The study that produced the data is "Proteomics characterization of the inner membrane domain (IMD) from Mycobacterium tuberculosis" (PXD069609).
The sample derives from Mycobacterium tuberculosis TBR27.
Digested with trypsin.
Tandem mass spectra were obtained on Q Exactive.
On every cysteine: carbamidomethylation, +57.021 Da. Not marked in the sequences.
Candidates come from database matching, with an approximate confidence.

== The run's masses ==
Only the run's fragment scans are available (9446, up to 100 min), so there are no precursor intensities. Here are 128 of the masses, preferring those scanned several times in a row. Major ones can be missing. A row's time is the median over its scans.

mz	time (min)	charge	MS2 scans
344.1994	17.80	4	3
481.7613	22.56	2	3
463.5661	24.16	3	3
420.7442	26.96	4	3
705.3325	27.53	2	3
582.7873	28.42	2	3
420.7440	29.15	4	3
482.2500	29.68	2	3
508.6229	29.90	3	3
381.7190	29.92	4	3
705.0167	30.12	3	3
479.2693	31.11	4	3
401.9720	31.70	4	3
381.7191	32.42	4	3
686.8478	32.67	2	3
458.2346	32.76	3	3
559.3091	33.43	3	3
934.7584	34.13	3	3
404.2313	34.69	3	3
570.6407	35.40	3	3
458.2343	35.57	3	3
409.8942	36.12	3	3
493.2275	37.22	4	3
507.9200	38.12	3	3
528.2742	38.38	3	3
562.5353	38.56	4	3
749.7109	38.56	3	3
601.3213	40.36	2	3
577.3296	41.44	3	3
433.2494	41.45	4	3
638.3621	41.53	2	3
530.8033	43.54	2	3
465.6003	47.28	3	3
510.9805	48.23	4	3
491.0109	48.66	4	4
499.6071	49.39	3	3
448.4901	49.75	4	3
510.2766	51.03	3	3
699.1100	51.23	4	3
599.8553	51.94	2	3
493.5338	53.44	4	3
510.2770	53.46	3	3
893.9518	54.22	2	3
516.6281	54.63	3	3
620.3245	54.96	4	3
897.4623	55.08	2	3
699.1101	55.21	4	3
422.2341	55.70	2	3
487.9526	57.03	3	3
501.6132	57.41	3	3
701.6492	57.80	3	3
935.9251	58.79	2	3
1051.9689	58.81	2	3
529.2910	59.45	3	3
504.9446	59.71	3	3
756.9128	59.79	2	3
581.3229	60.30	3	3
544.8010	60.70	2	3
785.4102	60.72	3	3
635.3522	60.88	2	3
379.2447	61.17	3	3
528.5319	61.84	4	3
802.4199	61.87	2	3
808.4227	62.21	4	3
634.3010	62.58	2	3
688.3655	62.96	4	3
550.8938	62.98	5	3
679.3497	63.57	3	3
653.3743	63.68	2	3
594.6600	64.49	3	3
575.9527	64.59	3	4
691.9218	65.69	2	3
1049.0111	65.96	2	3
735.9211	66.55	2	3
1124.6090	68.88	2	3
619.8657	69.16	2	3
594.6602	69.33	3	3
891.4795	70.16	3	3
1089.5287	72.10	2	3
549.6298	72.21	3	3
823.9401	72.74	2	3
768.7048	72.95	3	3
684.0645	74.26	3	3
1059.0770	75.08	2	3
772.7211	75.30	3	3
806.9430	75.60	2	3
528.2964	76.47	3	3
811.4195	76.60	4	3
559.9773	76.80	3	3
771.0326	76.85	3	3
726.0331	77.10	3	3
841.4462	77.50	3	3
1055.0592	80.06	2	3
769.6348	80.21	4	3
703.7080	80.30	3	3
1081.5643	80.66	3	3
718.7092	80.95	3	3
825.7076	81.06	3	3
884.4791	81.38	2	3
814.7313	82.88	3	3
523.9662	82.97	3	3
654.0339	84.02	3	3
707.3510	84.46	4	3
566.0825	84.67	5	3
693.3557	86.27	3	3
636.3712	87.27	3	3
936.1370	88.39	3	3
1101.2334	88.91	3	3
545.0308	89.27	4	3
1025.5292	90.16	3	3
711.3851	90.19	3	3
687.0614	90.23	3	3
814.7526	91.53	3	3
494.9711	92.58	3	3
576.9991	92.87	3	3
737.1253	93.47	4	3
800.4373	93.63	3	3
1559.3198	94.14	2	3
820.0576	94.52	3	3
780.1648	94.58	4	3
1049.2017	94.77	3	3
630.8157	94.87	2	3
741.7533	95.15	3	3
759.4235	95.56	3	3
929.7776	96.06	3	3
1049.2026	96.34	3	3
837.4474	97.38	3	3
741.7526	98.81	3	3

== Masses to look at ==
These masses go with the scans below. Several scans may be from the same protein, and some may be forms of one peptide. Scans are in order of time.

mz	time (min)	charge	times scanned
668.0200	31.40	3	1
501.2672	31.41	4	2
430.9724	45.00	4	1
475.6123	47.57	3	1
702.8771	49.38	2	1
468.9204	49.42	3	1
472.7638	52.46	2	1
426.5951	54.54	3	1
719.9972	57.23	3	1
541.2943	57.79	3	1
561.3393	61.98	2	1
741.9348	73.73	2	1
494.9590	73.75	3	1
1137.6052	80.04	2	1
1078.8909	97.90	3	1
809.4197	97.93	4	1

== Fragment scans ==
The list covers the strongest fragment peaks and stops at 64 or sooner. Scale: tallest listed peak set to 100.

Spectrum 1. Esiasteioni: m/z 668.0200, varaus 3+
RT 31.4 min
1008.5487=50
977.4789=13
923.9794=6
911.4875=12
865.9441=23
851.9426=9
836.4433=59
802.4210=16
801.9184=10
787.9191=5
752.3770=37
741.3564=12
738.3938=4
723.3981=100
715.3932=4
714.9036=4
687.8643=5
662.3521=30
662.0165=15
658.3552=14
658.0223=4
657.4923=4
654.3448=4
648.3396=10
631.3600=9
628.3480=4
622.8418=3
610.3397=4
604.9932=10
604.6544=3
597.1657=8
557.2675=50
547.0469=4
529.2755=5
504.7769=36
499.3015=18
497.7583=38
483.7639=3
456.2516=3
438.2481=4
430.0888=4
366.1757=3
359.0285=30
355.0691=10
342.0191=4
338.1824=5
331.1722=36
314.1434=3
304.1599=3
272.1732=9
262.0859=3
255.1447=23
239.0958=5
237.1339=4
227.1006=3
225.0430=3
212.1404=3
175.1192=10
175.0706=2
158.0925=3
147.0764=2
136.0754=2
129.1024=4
Proposed sequence: SSRPEPSPRPPSVEVQPR [99%]
From: Cell wall synthesis protein CwsA (cwsA, P9WJF3)
Peak annotations: a2 (147.0764); y1-NH3 (158.0925); b2 (175.0706); y1 (175.1192); int PE (227.1006); y2-NH3 (255.1447); y2 (272.1732); b3-NH3 (314.1434); b3 (331.1722); int PSPR (438.2481); y8(2+) (456.2516); b9(2+) (497.7583); y4 (499.3015); y9(2+) (504.7769); a5 (529.2755); b5 (557.2675); y5-H2O (610.3397); y11-NH3(2+) (622.8418); y5 (628.3480); y11(2+) (631.3600); precursor-H2O(3+) (662.0165); precursor-NH3(3+) (662.3521); b13(2+) (687.8643); y13(2+) (723.3981); b7 (741.3564); b14(2+) (752.3770); y14(2+) (787.9191); b15(2+) (801.9184); b15(2+) 13C (802.4210); y15(2+) (836.4433); b16(2+) (865.9441); y8 (911.4875); b9-NH3 (977.4789); y9 (1008.5487)

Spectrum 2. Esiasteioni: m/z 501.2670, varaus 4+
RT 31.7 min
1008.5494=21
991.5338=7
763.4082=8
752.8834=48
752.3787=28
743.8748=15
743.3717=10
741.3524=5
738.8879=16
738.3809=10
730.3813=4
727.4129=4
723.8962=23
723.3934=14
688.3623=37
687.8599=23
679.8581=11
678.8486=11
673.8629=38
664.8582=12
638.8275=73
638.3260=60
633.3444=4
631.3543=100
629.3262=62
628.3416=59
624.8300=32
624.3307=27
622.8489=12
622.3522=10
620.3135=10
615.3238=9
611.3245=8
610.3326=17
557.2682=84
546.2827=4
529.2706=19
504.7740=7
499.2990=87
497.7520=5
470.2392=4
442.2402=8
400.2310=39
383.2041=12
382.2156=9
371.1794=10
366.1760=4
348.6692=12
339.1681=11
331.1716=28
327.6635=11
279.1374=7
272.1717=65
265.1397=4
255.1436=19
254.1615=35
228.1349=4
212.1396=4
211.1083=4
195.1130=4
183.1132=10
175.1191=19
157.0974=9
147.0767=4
Same neutral mass as scan 1, in a different charge state and at about the same time. The peaks in common include that scan's y1, y2, y4, y5, y9, y9(2+), y11(2+) and y13(2+).
Proposed sequence: SSRPEPSPRPPSVEVQPR [99%]
From: Cell wall synthesis protein CwsA (cwsA, P9WJF3)
Peak annotations: a2 (147.0767); y1 (175.1191); int PP (195.1130); int VQ (228.1349); y2-H2O (254.1615); y2-NH3 (255.1436); y2 (272.1717); b5(2+) (279.1374); b6(2+) (327.6635); b3 (331.1716); b7(2+) (371.1794); y3-H2O (382.2156); y3-NH3 (383.2041); y3 (400.2310); int SRPE (470.2392); b9(2+) (497.7520); y4 (499.2990); y9(2+) (504.7740); a5 (529.2706); b10(2+) (546.2827); b5 (557.2682); y5-H2O (610.3326); y11-H2O(2+) (622.3522); y11-H2O(2+) 13C (622.8489); y5 (628.3416); b12-H2O(2+) (629.3262); y11(2+) (631.3543); b12(2+) (638.3260); b12(2+) 13C (638.8275); b13-H2O(2+) (678.8486); b13(2+) (687.8599); b13(2+) 13C (688.3623); y13(2+) (723.3934); y13(2+) 13C (723.8962); y6 (727.4129); b7 (741.3524); b14-H2O(2+) (743.3717); b14-NH3(2+) (743.8748); b14(2+) (752.3787); b14(2+) 13C (752.8834); y9 (1008.5494)

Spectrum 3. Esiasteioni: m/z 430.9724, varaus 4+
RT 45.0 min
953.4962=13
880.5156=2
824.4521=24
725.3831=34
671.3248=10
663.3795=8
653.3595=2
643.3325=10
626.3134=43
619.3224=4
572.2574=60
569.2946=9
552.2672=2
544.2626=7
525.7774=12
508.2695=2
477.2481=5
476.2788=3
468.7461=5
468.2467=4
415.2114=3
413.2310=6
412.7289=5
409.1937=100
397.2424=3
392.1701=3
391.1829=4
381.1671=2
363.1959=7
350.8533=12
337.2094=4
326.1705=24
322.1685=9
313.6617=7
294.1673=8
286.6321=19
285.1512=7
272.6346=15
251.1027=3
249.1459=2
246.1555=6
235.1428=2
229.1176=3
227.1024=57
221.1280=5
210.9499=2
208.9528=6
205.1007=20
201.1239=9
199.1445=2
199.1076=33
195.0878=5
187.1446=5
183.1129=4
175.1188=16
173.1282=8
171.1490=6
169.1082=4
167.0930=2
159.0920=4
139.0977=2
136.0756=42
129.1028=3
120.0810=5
Proposed sequence: RHDYVPEVVGHWAR [99%]
From: Uncharacterized protein (A4S10_01831, A0A045KIT7)
Peak annotations: imm. Y (136.0756); imm. W (159.0920); int GH-CO (167.0930); int VV-CO (171.1490); y1 (175.1188); int GH (195.0878); int PE-CO (199.1076); int VV (199.1445); int EV-CO (201.1239); b3(2+) (205.1007); int PE (227.1024); int EV (229.1176); y2 (246.1555); y4(2+) (285.1512); b4(2+) (286.6321); b2 (294.1673); y5(2+) (313.6617); int VPE (326.1705); y9(3+) (350.8533); y6(2+) (363.1959); int GHW (381.1671); b3-H2O (391.1829); b3-NH3 (392.1701); b3 (409.1937); y7(2+) (412.7289); y3-NH3 (415.2114); y8-H2O(2+) (468.2467); y8(2+) (477.2481); y9(2+) (525.7774); a4 (544.2626); y4-NH3 (552.2672); y4 (569.2946); b4 (572.2574); int PEVVGH (619.3224); y5 (626.3134); a5 (643.3325); b5 (671.3248); y6 (725.3831); y7 (824.4521); y8 (953.4962)

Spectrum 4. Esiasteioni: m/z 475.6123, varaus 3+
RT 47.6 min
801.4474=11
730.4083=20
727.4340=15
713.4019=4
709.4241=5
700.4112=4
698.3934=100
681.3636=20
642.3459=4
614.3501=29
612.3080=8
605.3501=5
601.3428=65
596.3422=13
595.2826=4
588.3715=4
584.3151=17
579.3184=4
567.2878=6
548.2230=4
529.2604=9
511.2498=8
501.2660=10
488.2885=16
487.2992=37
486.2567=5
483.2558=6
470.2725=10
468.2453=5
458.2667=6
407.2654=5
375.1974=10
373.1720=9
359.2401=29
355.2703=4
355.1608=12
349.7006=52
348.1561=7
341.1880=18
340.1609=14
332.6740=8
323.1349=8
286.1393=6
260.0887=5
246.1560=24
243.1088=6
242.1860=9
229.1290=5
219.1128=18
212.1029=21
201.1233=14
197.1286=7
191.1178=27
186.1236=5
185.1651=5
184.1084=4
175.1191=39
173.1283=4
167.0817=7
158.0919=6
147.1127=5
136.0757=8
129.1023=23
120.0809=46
Proposed sequence: LKLDGSIPNQLAR [99%]
From: Uncharacterized protein Rv1360 (Rv1360, P9WM03)
Peak annotations: y1-NH3 (158.0919); int SI-CO (173.1283); y1 (175.1191); int PN-CO (184.1084); int SI (201.1233); int PN (212.1029); y2-NH3 (229.1290); b2 (242.1860); int NQ (243.1088); y2 (246.1560); int DGS (260.0887); int LDG (286.1393); int PNQ (340.1609); y6-NH3(2+) (341.1880); y6(2+) (349.7006); b3 (355.2703); y3 (359.2401); int LDGS (373.1720); y4-NH3 (470.2725); y4 (487.2992); y5-NH3 (584.3151); b6-H2O (596.3422); y5 (601.3428); b6 (614.3501); y6-NH3 (681.3636); y6 (698.3934); b7-H2O (709.4241); b7 (727.4340)

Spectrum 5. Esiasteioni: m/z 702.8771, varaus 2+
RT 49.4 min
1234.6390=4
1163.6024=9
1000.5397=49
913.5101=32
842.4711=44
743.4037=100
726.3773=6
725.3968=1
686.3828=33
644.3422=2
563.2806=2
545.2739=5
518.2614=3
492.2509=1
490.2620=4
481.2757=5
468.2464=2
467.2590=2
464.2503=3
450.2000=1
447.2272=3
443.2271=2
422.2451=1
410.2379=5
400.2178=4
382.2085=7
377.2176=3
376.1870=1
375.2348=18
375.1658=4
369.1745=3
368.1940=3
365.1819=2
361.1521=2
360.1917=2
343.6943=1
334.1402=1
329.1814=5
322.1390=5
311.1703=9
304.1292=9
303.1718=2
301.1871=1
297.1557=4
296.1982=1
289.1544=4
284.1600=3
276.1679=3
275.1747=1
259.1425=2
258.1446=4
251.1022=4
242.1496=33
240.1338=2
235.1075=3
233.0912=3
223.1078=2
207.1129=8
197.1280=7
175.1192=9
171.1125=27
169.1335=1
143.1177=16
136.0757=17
Proposed sequence: GLAYSAVGPVDVTR [99%]
From: Cell wall synthesis protein CwsA (cwsA, P9WJF3)
Peak annotations: imm. Y (136.0757); a2 (143.1177); int PV-CO (169.1335); b2 (171.1125); y1 (175.1192); int PV (197.1280); int AY-CO (207.1129); int YS-CO (223.1078); int YS-H2O (233.0912); int AY (235.1075); int SAV-H2O (240.1338); b3 (242.1496); int YS (251.1022); int SAV (258.1446); y2-NH3 (259.1425); y2 (276.1679); int AYS-H2O (304.1292); int AYS (322.1390); int GPVD (369.1745); y3 (375.2348); y4 (490.2620); b6-H2O (545.2739); b6 (563.2806); b7-H2O (644.3422); y6 (686.3828); y7-H2O (725.3968); y7-NH3 (726.3773); y7 (743.4037); y8 (842.4711); y9 (913.5101); y10 (1000.5397); y11 (1163.6024); y12 (1234.6390)

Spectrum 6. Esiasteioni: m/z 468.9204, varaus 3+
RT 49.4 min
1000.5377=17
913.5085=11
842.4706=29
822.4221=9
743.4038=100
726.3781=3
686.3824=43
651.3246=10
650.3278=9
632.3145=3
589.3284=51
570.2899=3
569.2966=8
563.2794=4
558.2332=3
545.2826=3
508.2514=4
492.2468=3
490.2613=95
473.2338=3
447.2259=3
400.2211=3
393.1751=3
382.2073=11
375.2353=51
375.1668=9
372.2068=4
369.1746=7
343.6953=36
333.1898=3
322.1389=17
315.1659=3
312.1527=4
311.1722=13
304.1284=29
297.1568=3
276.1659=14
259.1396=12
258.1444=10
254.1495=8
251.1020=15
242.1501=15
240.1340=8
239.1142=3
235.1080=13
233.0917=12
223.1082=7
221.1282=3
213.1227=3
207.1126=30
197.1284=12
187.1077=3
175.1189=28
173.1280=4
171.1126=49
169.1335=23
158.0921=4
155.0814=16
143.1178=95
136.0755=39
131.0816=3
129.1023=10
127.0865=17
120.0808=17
Same neutral mass as scan 5, in a different charge state and at about the same time. Recurring here: scan 5's y2, y3, y4, y6, y7, y8, y9 and y10.
Proposed sequence: GLAYSAVGPVDVTR [99%]
From: Cell wall synthesis protein CwsA (cwsA, P9WJF3)
Peak annotations: int GP-CO (127.0865); imm. Y (136.0755); a2 (143.1178); int GP (155.0814); y1-NH3 (158.0921); int PV-CO (169.1335); b2 (171.1126); y1 (175.1189); int PV (197.1284); int AY-CO (207.1126); int YS-CO (223.1082); int YS-H2O (233.0917); int AY (235.1080); int SAV-H2O (240.1340); b3 (242.1501); int YS (251.1020); int VGP (254.1495); int SAV (258.1444); y2-NH3 (259.1396); y2 (276.1659); int AYS-H2O (304.1284); int PVD (312.1527); int SAVG (315.1659); int AYS (322.1389); y6(2+) (343.6953); int GPVD (369.1746); y7(2+) (372.2068); y3 (375.2353); int AYSA (393.1751); y4-NH3 (473.2338); y4 (490.2613); b5 (492.2468); b6 (563.2794); y5 (589.3284); y6 (686.3824); y7-NH3 (726.3781); y7 (743.4038); y8 (842.4706); y9 (913.5085); y10 (1000.5377)

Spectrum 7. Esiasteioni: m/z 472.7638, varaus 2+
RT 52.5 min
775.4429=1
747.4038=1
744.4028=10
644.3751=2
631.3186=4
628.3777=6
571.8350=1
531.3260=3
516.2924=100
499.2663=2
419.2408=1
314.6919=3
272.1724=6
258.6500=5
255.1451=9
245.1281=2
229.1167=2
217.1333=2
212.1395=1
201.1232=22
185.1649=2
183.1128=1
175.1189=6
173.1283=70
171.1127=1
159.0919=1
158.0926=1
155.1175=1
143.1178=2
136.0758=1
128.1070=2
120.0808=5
Proposed sequence: TVLDPFPR [99%]
From: Uncharacterized protein (A4S10_01831, A0A045KIT7)
Peak annotations: imm. F (120.0808); y1-NH3 (158.0926); a2 (173.1283); y1 (175.1189); b2-H2O (183.1128); b2 (201.1232); int PF-CO (217.1333); int LD (229.1167); int PF (245.1281); y2-NH3 (255.1451); y4(2+) (258.6500); y2 (272.1724); y3 (419.2408); y4-NH3 (499.2663); y4 (516.2924); y5 (631.3186); y6 (744.4028)

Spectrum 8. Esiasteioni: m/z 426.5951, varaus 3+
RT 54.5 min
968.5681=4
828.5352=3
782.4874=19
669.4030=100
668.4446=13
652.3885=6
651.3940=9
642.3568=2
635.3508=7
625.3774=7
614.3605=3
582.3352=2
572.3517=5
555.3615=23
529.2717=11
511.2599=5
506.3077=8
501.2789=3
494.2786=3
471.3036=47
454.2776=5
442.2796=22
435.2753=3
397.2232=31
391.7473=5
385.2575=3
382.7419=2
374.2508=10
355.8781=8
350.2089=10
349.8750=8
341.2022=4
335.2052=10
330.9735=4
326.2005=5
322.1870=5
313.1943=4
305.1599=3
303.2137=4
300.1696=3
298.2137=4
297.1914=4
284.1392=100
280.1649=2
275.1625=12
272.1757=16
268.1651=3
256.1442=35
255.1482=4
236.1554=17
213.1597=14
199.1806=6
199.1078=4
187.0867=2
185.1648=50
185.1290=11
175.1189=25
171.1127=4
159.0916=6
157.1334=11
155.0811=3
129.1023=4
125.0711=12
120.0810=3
Proposed sequence: VLPWIPTPAKR [99%]
From: Carboxylic ester hydrolase LipN (lipN, P95125)
Peak annotations: imm. W (159.0916); int PT-CO (171.1127); y1 (175.1189); a2 (185.1648); int PT (199.1078); b2 (213.1597); y4(2+) (236.1554); int PW-CO (256.1442); int WI-CO (272.1757); int PW (284.1392); int PAK (297.1914); int WI (300.1696); y2 (303.2137); y6-H2O(2+) (326.2005); y6(2+) (335.2052); y9(3+) (355.8781); y3 (374.2508); y7-H2O(2+) (382.7419); y7(2+) (391.7473); int LPW (397.2232); y4-NH3 (454.2776); y4 (471.3036); int PWIP (494.2786); y5 (572.3517); y6-H2O (651.3940); y6-H2O 13C (652.3885); y6 (669.4030); y7 (782.4874); y8 (968.5681)

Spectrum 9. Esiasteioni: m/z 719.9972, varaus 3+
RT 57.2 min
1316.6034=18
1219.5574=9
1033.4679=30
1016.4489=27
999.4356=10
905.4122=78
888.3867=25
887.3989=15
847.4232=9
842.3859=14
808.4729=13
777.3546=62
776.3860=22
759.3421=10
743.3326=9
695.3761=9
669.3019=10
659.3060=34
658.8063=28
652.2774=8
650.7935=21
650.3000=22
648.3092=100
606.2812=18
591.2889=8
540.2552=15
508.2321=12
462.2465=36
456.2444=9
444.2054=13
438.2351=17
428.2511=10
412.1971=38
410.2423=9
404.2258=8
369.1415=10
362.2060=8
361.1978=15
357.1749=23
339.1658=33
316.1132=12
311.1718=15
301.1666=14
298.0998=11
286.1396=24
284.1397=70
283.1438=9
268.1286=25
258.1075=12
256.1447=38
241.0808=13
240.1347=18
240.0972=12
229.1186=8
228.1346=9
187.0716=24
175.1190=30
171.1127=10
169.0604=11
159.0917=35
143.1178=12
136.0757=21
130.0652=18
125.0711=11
Proposed sequence: EGVAVEEGAPWQQEGETWR [99%]
From: Uncharacterized protein (A4S10_01831, A0A045KIT7)
Peak annotations: int VA-CO (143.1178); imm. W (159.0917); b2-H2O (169.0604); int VA (171.1127); y1 (175.1190); b2 (187.0716); int GVA (228.1346); int VE (229.1186); int QE-H2O (240.0972); int PW-CO (256.1447); int QE (258.1075); b3-H2O (268.1286); int PW (284.1397); b3 (286.1396); int EEG-H2O (298.0998); int EEG (316.1132); b4-H2O (339.1658); b4 (357.1749); y2 (361.1978); y2 13C (362.2060); int PWQ (412.1971); a5 (428.2511); b5-H2O (438.2351); y7-H2O(2+) (444.2054); b5 (456.2444); y3 (462.2465); y8-H2O(2+) (508.2321); int PWQQ (540.2552); y4 (591.2889); y5 (648.3092); y10(2+) (658.8063); y10(2+) 13C (659.3060); int PWQQE (669.3019); y6-H2O (759.3421); y6 (777.3546); b9 (842.3859); y7-H2O (887.3989); y7-NH3 (888.3867); y7 (905.4122); y8-NH3 (1016.4489); y8 (1033.4679); y9 (1219.5574); y10 (1316.6034)

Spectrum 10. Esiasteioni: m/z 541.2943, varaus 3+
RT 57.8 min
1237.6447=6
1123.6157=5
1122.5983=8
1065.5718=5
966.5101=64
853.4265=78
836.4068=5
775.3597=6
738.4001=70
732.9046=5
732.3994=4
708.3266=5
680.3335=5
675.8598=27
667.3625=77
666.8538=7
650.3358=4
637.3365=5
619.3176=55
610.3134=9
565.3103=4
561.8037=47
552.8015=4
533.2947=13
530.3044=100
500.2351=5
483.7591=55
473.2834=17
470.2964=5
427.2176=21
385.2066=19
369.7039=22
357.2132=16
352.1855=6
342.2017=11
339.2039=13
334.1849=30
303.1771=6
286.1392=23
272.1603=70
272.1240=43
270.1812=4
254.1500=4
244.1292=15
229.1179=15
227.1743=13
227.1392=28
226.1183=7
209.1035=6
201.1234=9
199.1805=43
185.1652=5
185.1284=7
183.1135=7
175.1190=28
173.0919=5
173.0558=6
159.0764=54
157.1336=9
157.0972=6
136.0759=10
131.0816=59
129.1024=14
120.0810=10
Proposed sequence: SALLDGVLDAHGGLQR [99%]
From: Uncharacterized protein (A4S10_01831, A0A045KIT7)
Peak annotations: int GV-CO (129.1024); a2 (131.0816); int GV (157.0972); int AL-CO (157.1336); b2 (159.0764); int DG (173.0558); y1 (175.1190); int AL (185.1284); int LL-CO (199.1805); int LD-CO (201.1234); int AH (209.1035); int LL (227.1743); int LD (229.1179); b3-H2O (254.1500); int GVL (270.1812); int DGV (272.1240); b3 (272.1603); int LDG (286.1392); y2 (303.1771); y6(2+) (334.1849); int LLD (342.2017); y7(2+) (369.7039); int LDGV (385.2066); y8(2+) (427.2176); y4 (473.2834); y9(2+) (483.7591); y5 (530.3044); y10(2+) (533.2947); y11-H2O(2+) (552.8015); y11(2+) (561.8037); y12-H2O(2+) (610.3134); y12(2+) (619.3176); y6-NH3 (650.3358); y13-H2O(2+) (666.8538); y6 (667.3625); y13(2+) (675.8598); y14(2+) (732.3994); y14(2+) 13C (732.9046); y7 (738.4001); y8-NH3 (836.4068); y8 (853.4265); y9 (966.5101); y10 (1065.5718); y11 (1122.5983); y11 13C (1123.6157)

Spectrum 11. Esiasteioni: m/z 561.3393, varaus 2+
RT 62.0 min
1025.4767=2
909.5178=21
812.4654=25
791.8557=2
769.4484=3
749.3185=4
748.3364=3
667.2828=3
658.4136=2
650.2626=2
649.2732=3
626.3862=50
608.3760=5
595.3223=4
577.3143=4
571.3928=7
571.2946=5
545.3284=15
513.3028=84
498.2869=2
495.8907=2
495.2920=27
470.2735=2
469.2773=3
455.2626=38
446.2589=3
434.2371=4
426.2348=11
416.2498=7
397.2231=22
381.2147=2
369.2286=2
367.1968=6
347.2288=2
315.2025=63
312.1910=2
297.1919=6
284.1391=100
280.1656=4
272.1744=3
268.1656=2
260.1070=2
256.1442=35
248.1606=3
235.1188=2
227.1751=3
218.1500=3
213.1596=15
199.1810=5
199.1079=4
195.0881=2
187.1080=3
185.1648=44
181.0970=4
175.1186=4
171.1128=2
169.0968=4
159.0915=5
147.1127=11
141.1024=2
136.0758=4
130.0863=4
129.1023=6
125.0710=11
Against scan 8, this peptide measures about 156.10 Da lighter. The peaks in common include scan 8's b2. Shifted by that mass: that scan's y2 to 147.1127 (y1 here), y3 to 218.1500 (y2 here), y4 to 315.2025 (y3 here), y5 to 416.2498 (y4 here), y6 to 513.3028 (y5 here).
Proposed sequence: VLPWIPTPAK [99%]
From: Carboxylic ester hydrolase LipN (lipN, P95125)
Peak annotations: y1-H2O (129.1023); y1-NH3 (130.0863); int PA-CO (141.1024); y1 (147.1127); imm. W (159.0915); int PA (169.0968); int PT-CO (171.1128); int PT-H2O (181.0970); a2 (185.1648); int PT (199.1079); b2 (213.1596); y2 (218.1500); int PW-CO (256.1442); int PW (284.1391); y3-H2O (297.1919); int IPT (312.1910); y3 (315.2025); int PTPA (367.1968); int LPW (397.2231); y4 (416.2498); y8-H2O(2+) (446.2589); y8(2+) (455.2626); y5-H2O (495.2920); y5 (513.3028); int PWIPT (595.3223); y6-H2O (608.3760); y6 (626.3862); y7 (812.4654); y8 (909.5178)

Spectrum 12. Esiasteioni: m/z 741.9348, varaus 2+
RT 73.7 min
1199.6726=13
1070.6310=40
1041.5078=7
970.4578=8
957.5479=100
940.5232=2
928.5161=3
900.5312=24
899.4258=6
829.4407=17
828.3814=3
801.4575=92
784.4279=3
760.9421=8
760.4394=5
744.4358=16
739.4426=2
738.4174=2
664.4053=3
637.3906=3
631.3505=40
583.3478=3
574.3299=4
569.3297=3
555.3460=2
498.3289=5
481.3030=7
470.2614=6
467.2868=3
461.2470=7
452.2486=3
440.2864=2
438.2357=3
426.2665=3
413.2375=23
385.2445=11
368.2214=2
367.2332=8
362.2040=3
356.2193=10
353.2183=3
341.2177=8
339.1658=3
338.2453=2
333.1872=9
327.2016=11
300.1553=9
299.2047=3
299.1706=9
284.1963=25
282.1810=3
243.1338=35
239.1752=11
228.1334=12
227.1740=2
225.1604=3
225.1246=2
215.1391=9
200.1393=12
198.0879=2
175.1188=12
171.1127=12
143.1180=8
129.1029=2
Proposed sequence: GLLELGVGLGLQSAR [99%]
From: Cell wall synthesis protein CwsA (cwsA, P9WJF3)
Peak annotations: a2 (143.1180); b2 (171.1127); y1 (175.1188); int LE-CO (215.1391); int LE-H2O (225.1246); int LL (227.1740); int LE (243.1338); b3 (284.1963); int GLQ (299.1706); int ELG (300.1553); y3 (333.1872); int GLGL (341.2177); int LLE (356.2193); a4 (385.2445); b4 (413.2375); y4 (461.2470); a6 (555.3460); y5 (574.3299); b6 (583.3478); y6 (631.3505); b7-H2O (664.4053); y7 (744.4358); y8-NH3 (784.4279); y8 (801.4575); y9 (900.5312); y10-NH3 (940.5232); y10 (957.5479); y11 (1070.6310); y12 (1199.6726)
Probably mixed in: NIVVIGSGATAVTLVPALADSGAK (3+, m/z 742.09): b2 (228.1334); b3 (327.2016); y4 (362.2040); b4 (426.2665); y9 (829.4407); y10 (928.5161)

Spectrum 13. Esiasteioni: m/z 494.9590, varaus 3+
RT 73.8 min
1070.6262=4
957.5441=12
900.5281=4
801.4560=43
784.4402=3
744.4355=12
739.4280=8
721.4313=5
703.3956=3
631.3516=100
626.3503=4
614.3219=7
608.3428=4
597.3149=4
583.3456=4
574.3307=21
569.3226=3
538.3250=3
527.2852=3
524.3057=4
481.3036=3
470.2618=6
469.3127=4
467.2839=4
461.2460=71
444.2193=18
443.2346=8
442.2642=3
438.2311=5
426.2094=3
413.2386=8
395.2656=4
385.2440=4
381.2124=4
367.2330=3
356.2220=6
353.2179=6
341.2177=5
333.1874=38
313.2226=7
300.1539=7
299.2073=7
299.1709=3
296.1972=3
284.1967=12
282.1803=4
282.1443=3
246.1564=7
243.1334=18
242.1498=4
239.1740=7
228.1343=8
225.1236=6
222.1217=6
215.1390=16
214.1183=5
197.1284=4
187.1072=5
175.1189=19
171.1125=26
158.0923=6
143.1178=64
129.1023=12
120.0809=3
Same neutral mass as scan 12, at another charge and at about the same time. The peaks in common include that scan's y4, y5, y6, y7, y8, y9, y10 and y11.
Proposed sequence: GLLELGVGLGLQSAR [99%]
From: Cell wall synthesis protein CwsA (cwsA, P9WJF3)
Peak annotations: a2 (143.1178); y1-NH3 (158.0923); b2 (171.1125); y1 (175.1189); int GVG (214.1183); int LE-CO (215.1390); y4-H2O(2+) (222.1217); int LE-H2O (225.1236); int GLG (228.1343); int LQ (242.1498); int LE (243.1334); y2 (246.1564); int ELG-H2O (282.1443); b3 (284.1967); int GLQ (299.1709); int ELG (300.1539); y3 (333.1874); int GLGL (341.2177); int LLE (356.2220); a4 (385.2440); b4 (413.2386); y4-H2O (443.2346); y4-NH3 (444.2193); y4 (461.2460); y5 (574.3307); b6 (583.3456); y6-NH3 (614.3219); y6 (631.3516); b8 (739.4280); y7 (744.4355); y8 (801.4560); y9 (900.5281); y10 (957.5441); y11 (1070.6262)

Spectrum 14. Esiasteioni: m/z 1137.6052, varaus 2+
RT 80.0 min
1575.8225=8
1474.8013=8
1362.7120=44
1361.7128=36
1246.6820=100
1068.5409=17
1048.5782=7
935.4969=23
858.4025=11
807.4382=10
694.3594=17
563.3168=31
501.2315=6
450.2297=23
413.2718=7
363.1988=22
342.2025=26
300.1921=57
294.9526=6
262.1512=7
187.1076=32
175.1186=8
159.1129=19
Proposed sequence: SVIIDGNTLDPTLQLMLSTSR [99%]
From: Carboxylic ester hydrolase LipN (lipN, P95125)
Peak annotations: a2 (159.1129); y1 (175.1186); b2 (187.1076); y2 (262.1512); b3 (300.1921); int IID (342.2025); y3 (363.1988); b4 (413.2718); y4 (450.2297); y5 (563.3168); y6 (694.3594); y7 (807.4382); y8 (935.4969); y9 (1048.5782); y11 (1246.6820); y12 (1361.7128); y12 13C (1362.7120); y13 (1474.8013)

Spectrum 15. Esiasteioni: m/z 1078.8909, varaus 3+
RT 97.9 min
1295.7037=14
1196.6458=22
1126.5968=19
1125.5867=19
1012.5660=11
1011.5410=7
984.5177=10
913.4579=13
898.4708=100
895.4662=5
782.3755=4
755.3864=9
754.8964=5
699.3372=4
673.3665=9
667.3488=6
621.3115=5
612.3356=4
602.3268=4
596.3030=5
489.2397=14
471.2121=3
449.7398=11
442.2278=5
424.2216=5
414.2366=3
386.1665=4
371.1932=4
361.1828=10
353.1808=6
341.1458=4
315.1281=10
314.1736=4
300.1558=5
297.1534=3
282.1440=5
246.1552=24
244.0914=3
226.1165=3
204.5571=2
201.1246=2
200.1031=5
Proposed sequence: EVAAAQETLAQELTAAQDVVANLPQALQDAR [99%]
From: Cell wall synthesis protein CwsA (cwsA, P9WJF3)
Peak annotations: int AQ (200.1031); a2 (201.1246); int PQ (226.1165); int QD (244.0914); y2 (246.1552); b3-H2O (282.1440); int PQA (297.1534); b3 (300.1558); int DVV (314.1736); int AQD (315.1281); b4-H2O (353.1808); y3 (361.1828); b4 (371.1932); int AAQD (386.1665); a5 (414.2366); b5-H2O (424.2216); b5 (442.2278); y8(2+) (449.7398); y4 (489.2397); y5 (602.3268); y6 (673.3665); b7 (699.3372); y14(2+) (755.3864); b8-H2O (782.3755); b9-H2O (895.4662); y8 (898.4708); b9 (913.4579); b10 (984.5177); y9 (1011.5410); y10 (1125.5867); y10 13C (1126.5968); y11 (1196.6458); y12 (1295.7037)

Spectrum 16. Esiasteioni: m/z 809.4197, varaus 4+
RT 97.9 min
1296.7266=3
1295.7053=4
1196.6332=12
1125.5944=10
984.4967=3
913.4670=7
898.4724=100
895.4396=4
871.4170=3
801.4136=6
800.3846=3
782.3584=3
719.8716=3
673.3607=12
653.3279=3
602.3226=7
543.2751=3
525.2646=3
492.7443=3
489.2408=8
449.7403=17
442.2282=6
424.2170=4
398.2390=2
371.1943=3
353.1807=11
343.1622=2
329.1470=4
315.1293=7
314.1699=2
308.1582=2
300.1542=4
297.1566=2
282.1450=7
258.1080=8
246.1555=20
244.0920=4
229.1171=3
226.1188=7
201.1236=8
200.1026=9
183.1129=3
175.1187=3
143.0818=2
Same neutral mass as scan 15, in a different charge state and at about the same time. Shared peaks include that scan's y4, y5, y6, y8, y8(2+), y10, y11 and y12.
Proposed sequence: EVAAAQETLAQELTAAQDVVANLPQALQDAR [99%]
From: Cell wall synthesis protein CwsA (cwsA, P9WJF3)
Peak annotations: int AA (143.0818); y1 (175.1187); int AQ (200.1026); a2 (201.1236); int PQ (226.1188); b2 (229.1171); int QD (244.0920); y2 (246.1555); int QE (258.1080); b3-H2O (282.1450); int PQA (297.1566); b3 (300.1542); int DVV (314.1699); int AQD (315.1293); int AQE (329.1470); int QDV (343.1622); b4-H2O (353.1807); b4 (371.1943); int VANL (398.2390); b5-H2O (424.2170); b5 (442.2282); y8(2+) (449.7403); y4 (489.2408); y5 (602.3226); int PQALQD (653.3279); y6 (673.3607); b8-H2O (782.3584); b8 (800.3846); y7 (801.4136); b9-H2O (895.4396); y8 (898.4724); b9 (913.4670); b10 (984.4967); y10 (1125.5944); y11 (1196.6332); y12 (1295.7053); y12 13C (1296.7266)

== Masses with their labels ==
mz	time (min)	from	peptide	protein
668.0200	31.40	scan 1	SSRPEPSPRPPSVEVQPR	cwsA
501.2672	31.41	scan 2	SSRPEPSPRPPSVEVQPR	cwsA
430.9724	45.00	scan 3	RHDYVPEVVGHWAR	Uncharacterized protein (A0A045KIT7)
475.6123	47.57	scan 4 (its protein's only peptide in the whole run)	LKLDGSIPNQLAR	Rv1360 (rests on one peptide)
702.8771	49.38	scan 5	GLAYSAVGPVDVTR	cwsA
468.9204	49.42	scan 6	GLAYSAVGPVDVTR	cwsA
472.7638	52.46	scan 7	TVLDPFPR	Uncharacterized protein (A0A045KIT7)
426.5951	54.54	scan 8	VLPWIPTPAKR	lipN
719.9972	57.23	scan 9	EGVAVEEGAPWQQEGETWR	Uncharacterized protein (A0A045KIT7)
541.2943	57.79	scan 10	SALLDGVLDAHGGLQR	Uncharacterized protein (A0A045KIT7)
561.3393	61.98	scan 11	VLPWIPTPAK	lipN
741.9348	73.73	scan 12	GLLELGVGLGLQSAR	cwsA
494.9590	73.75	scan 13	GLLELGVGLGLQSAR	cwsA
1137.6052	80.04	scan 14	SVIIDGNTLDPTLQLMLSTSR	lipN
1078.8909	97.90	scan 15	EVAAAQETLAQELTAAQDVVANLPQALQDAR	cwsA
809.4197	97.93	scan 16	EVAAAQETLAQELTAAQDVVANLPQALQDAR	cwsA

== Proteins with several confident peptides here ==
- Scans 1, 2, 5, 6, 12, 13, 15 and 16: 4 peptides of Cell wall synthesis protein CwsA (cwsA, P9WJF3). These scans cover residues 18-46, 64-94 and 127-144 of its 145 residues.
- Scans 3, 7, 9 and 10: 4 peptides of Uncharacterized protein (A4S10_01831, A0A045KIT7). These scans cover residues 2-17, 58-65, 135-153 and 182-195 of its 245 residues.
- Scans 8, 11 and 14: 3 peptides of Carboxylic ester hydrolase LipN (lipN, P95125). These scans cover residues 36-46 and 53-73 of its 376 residues.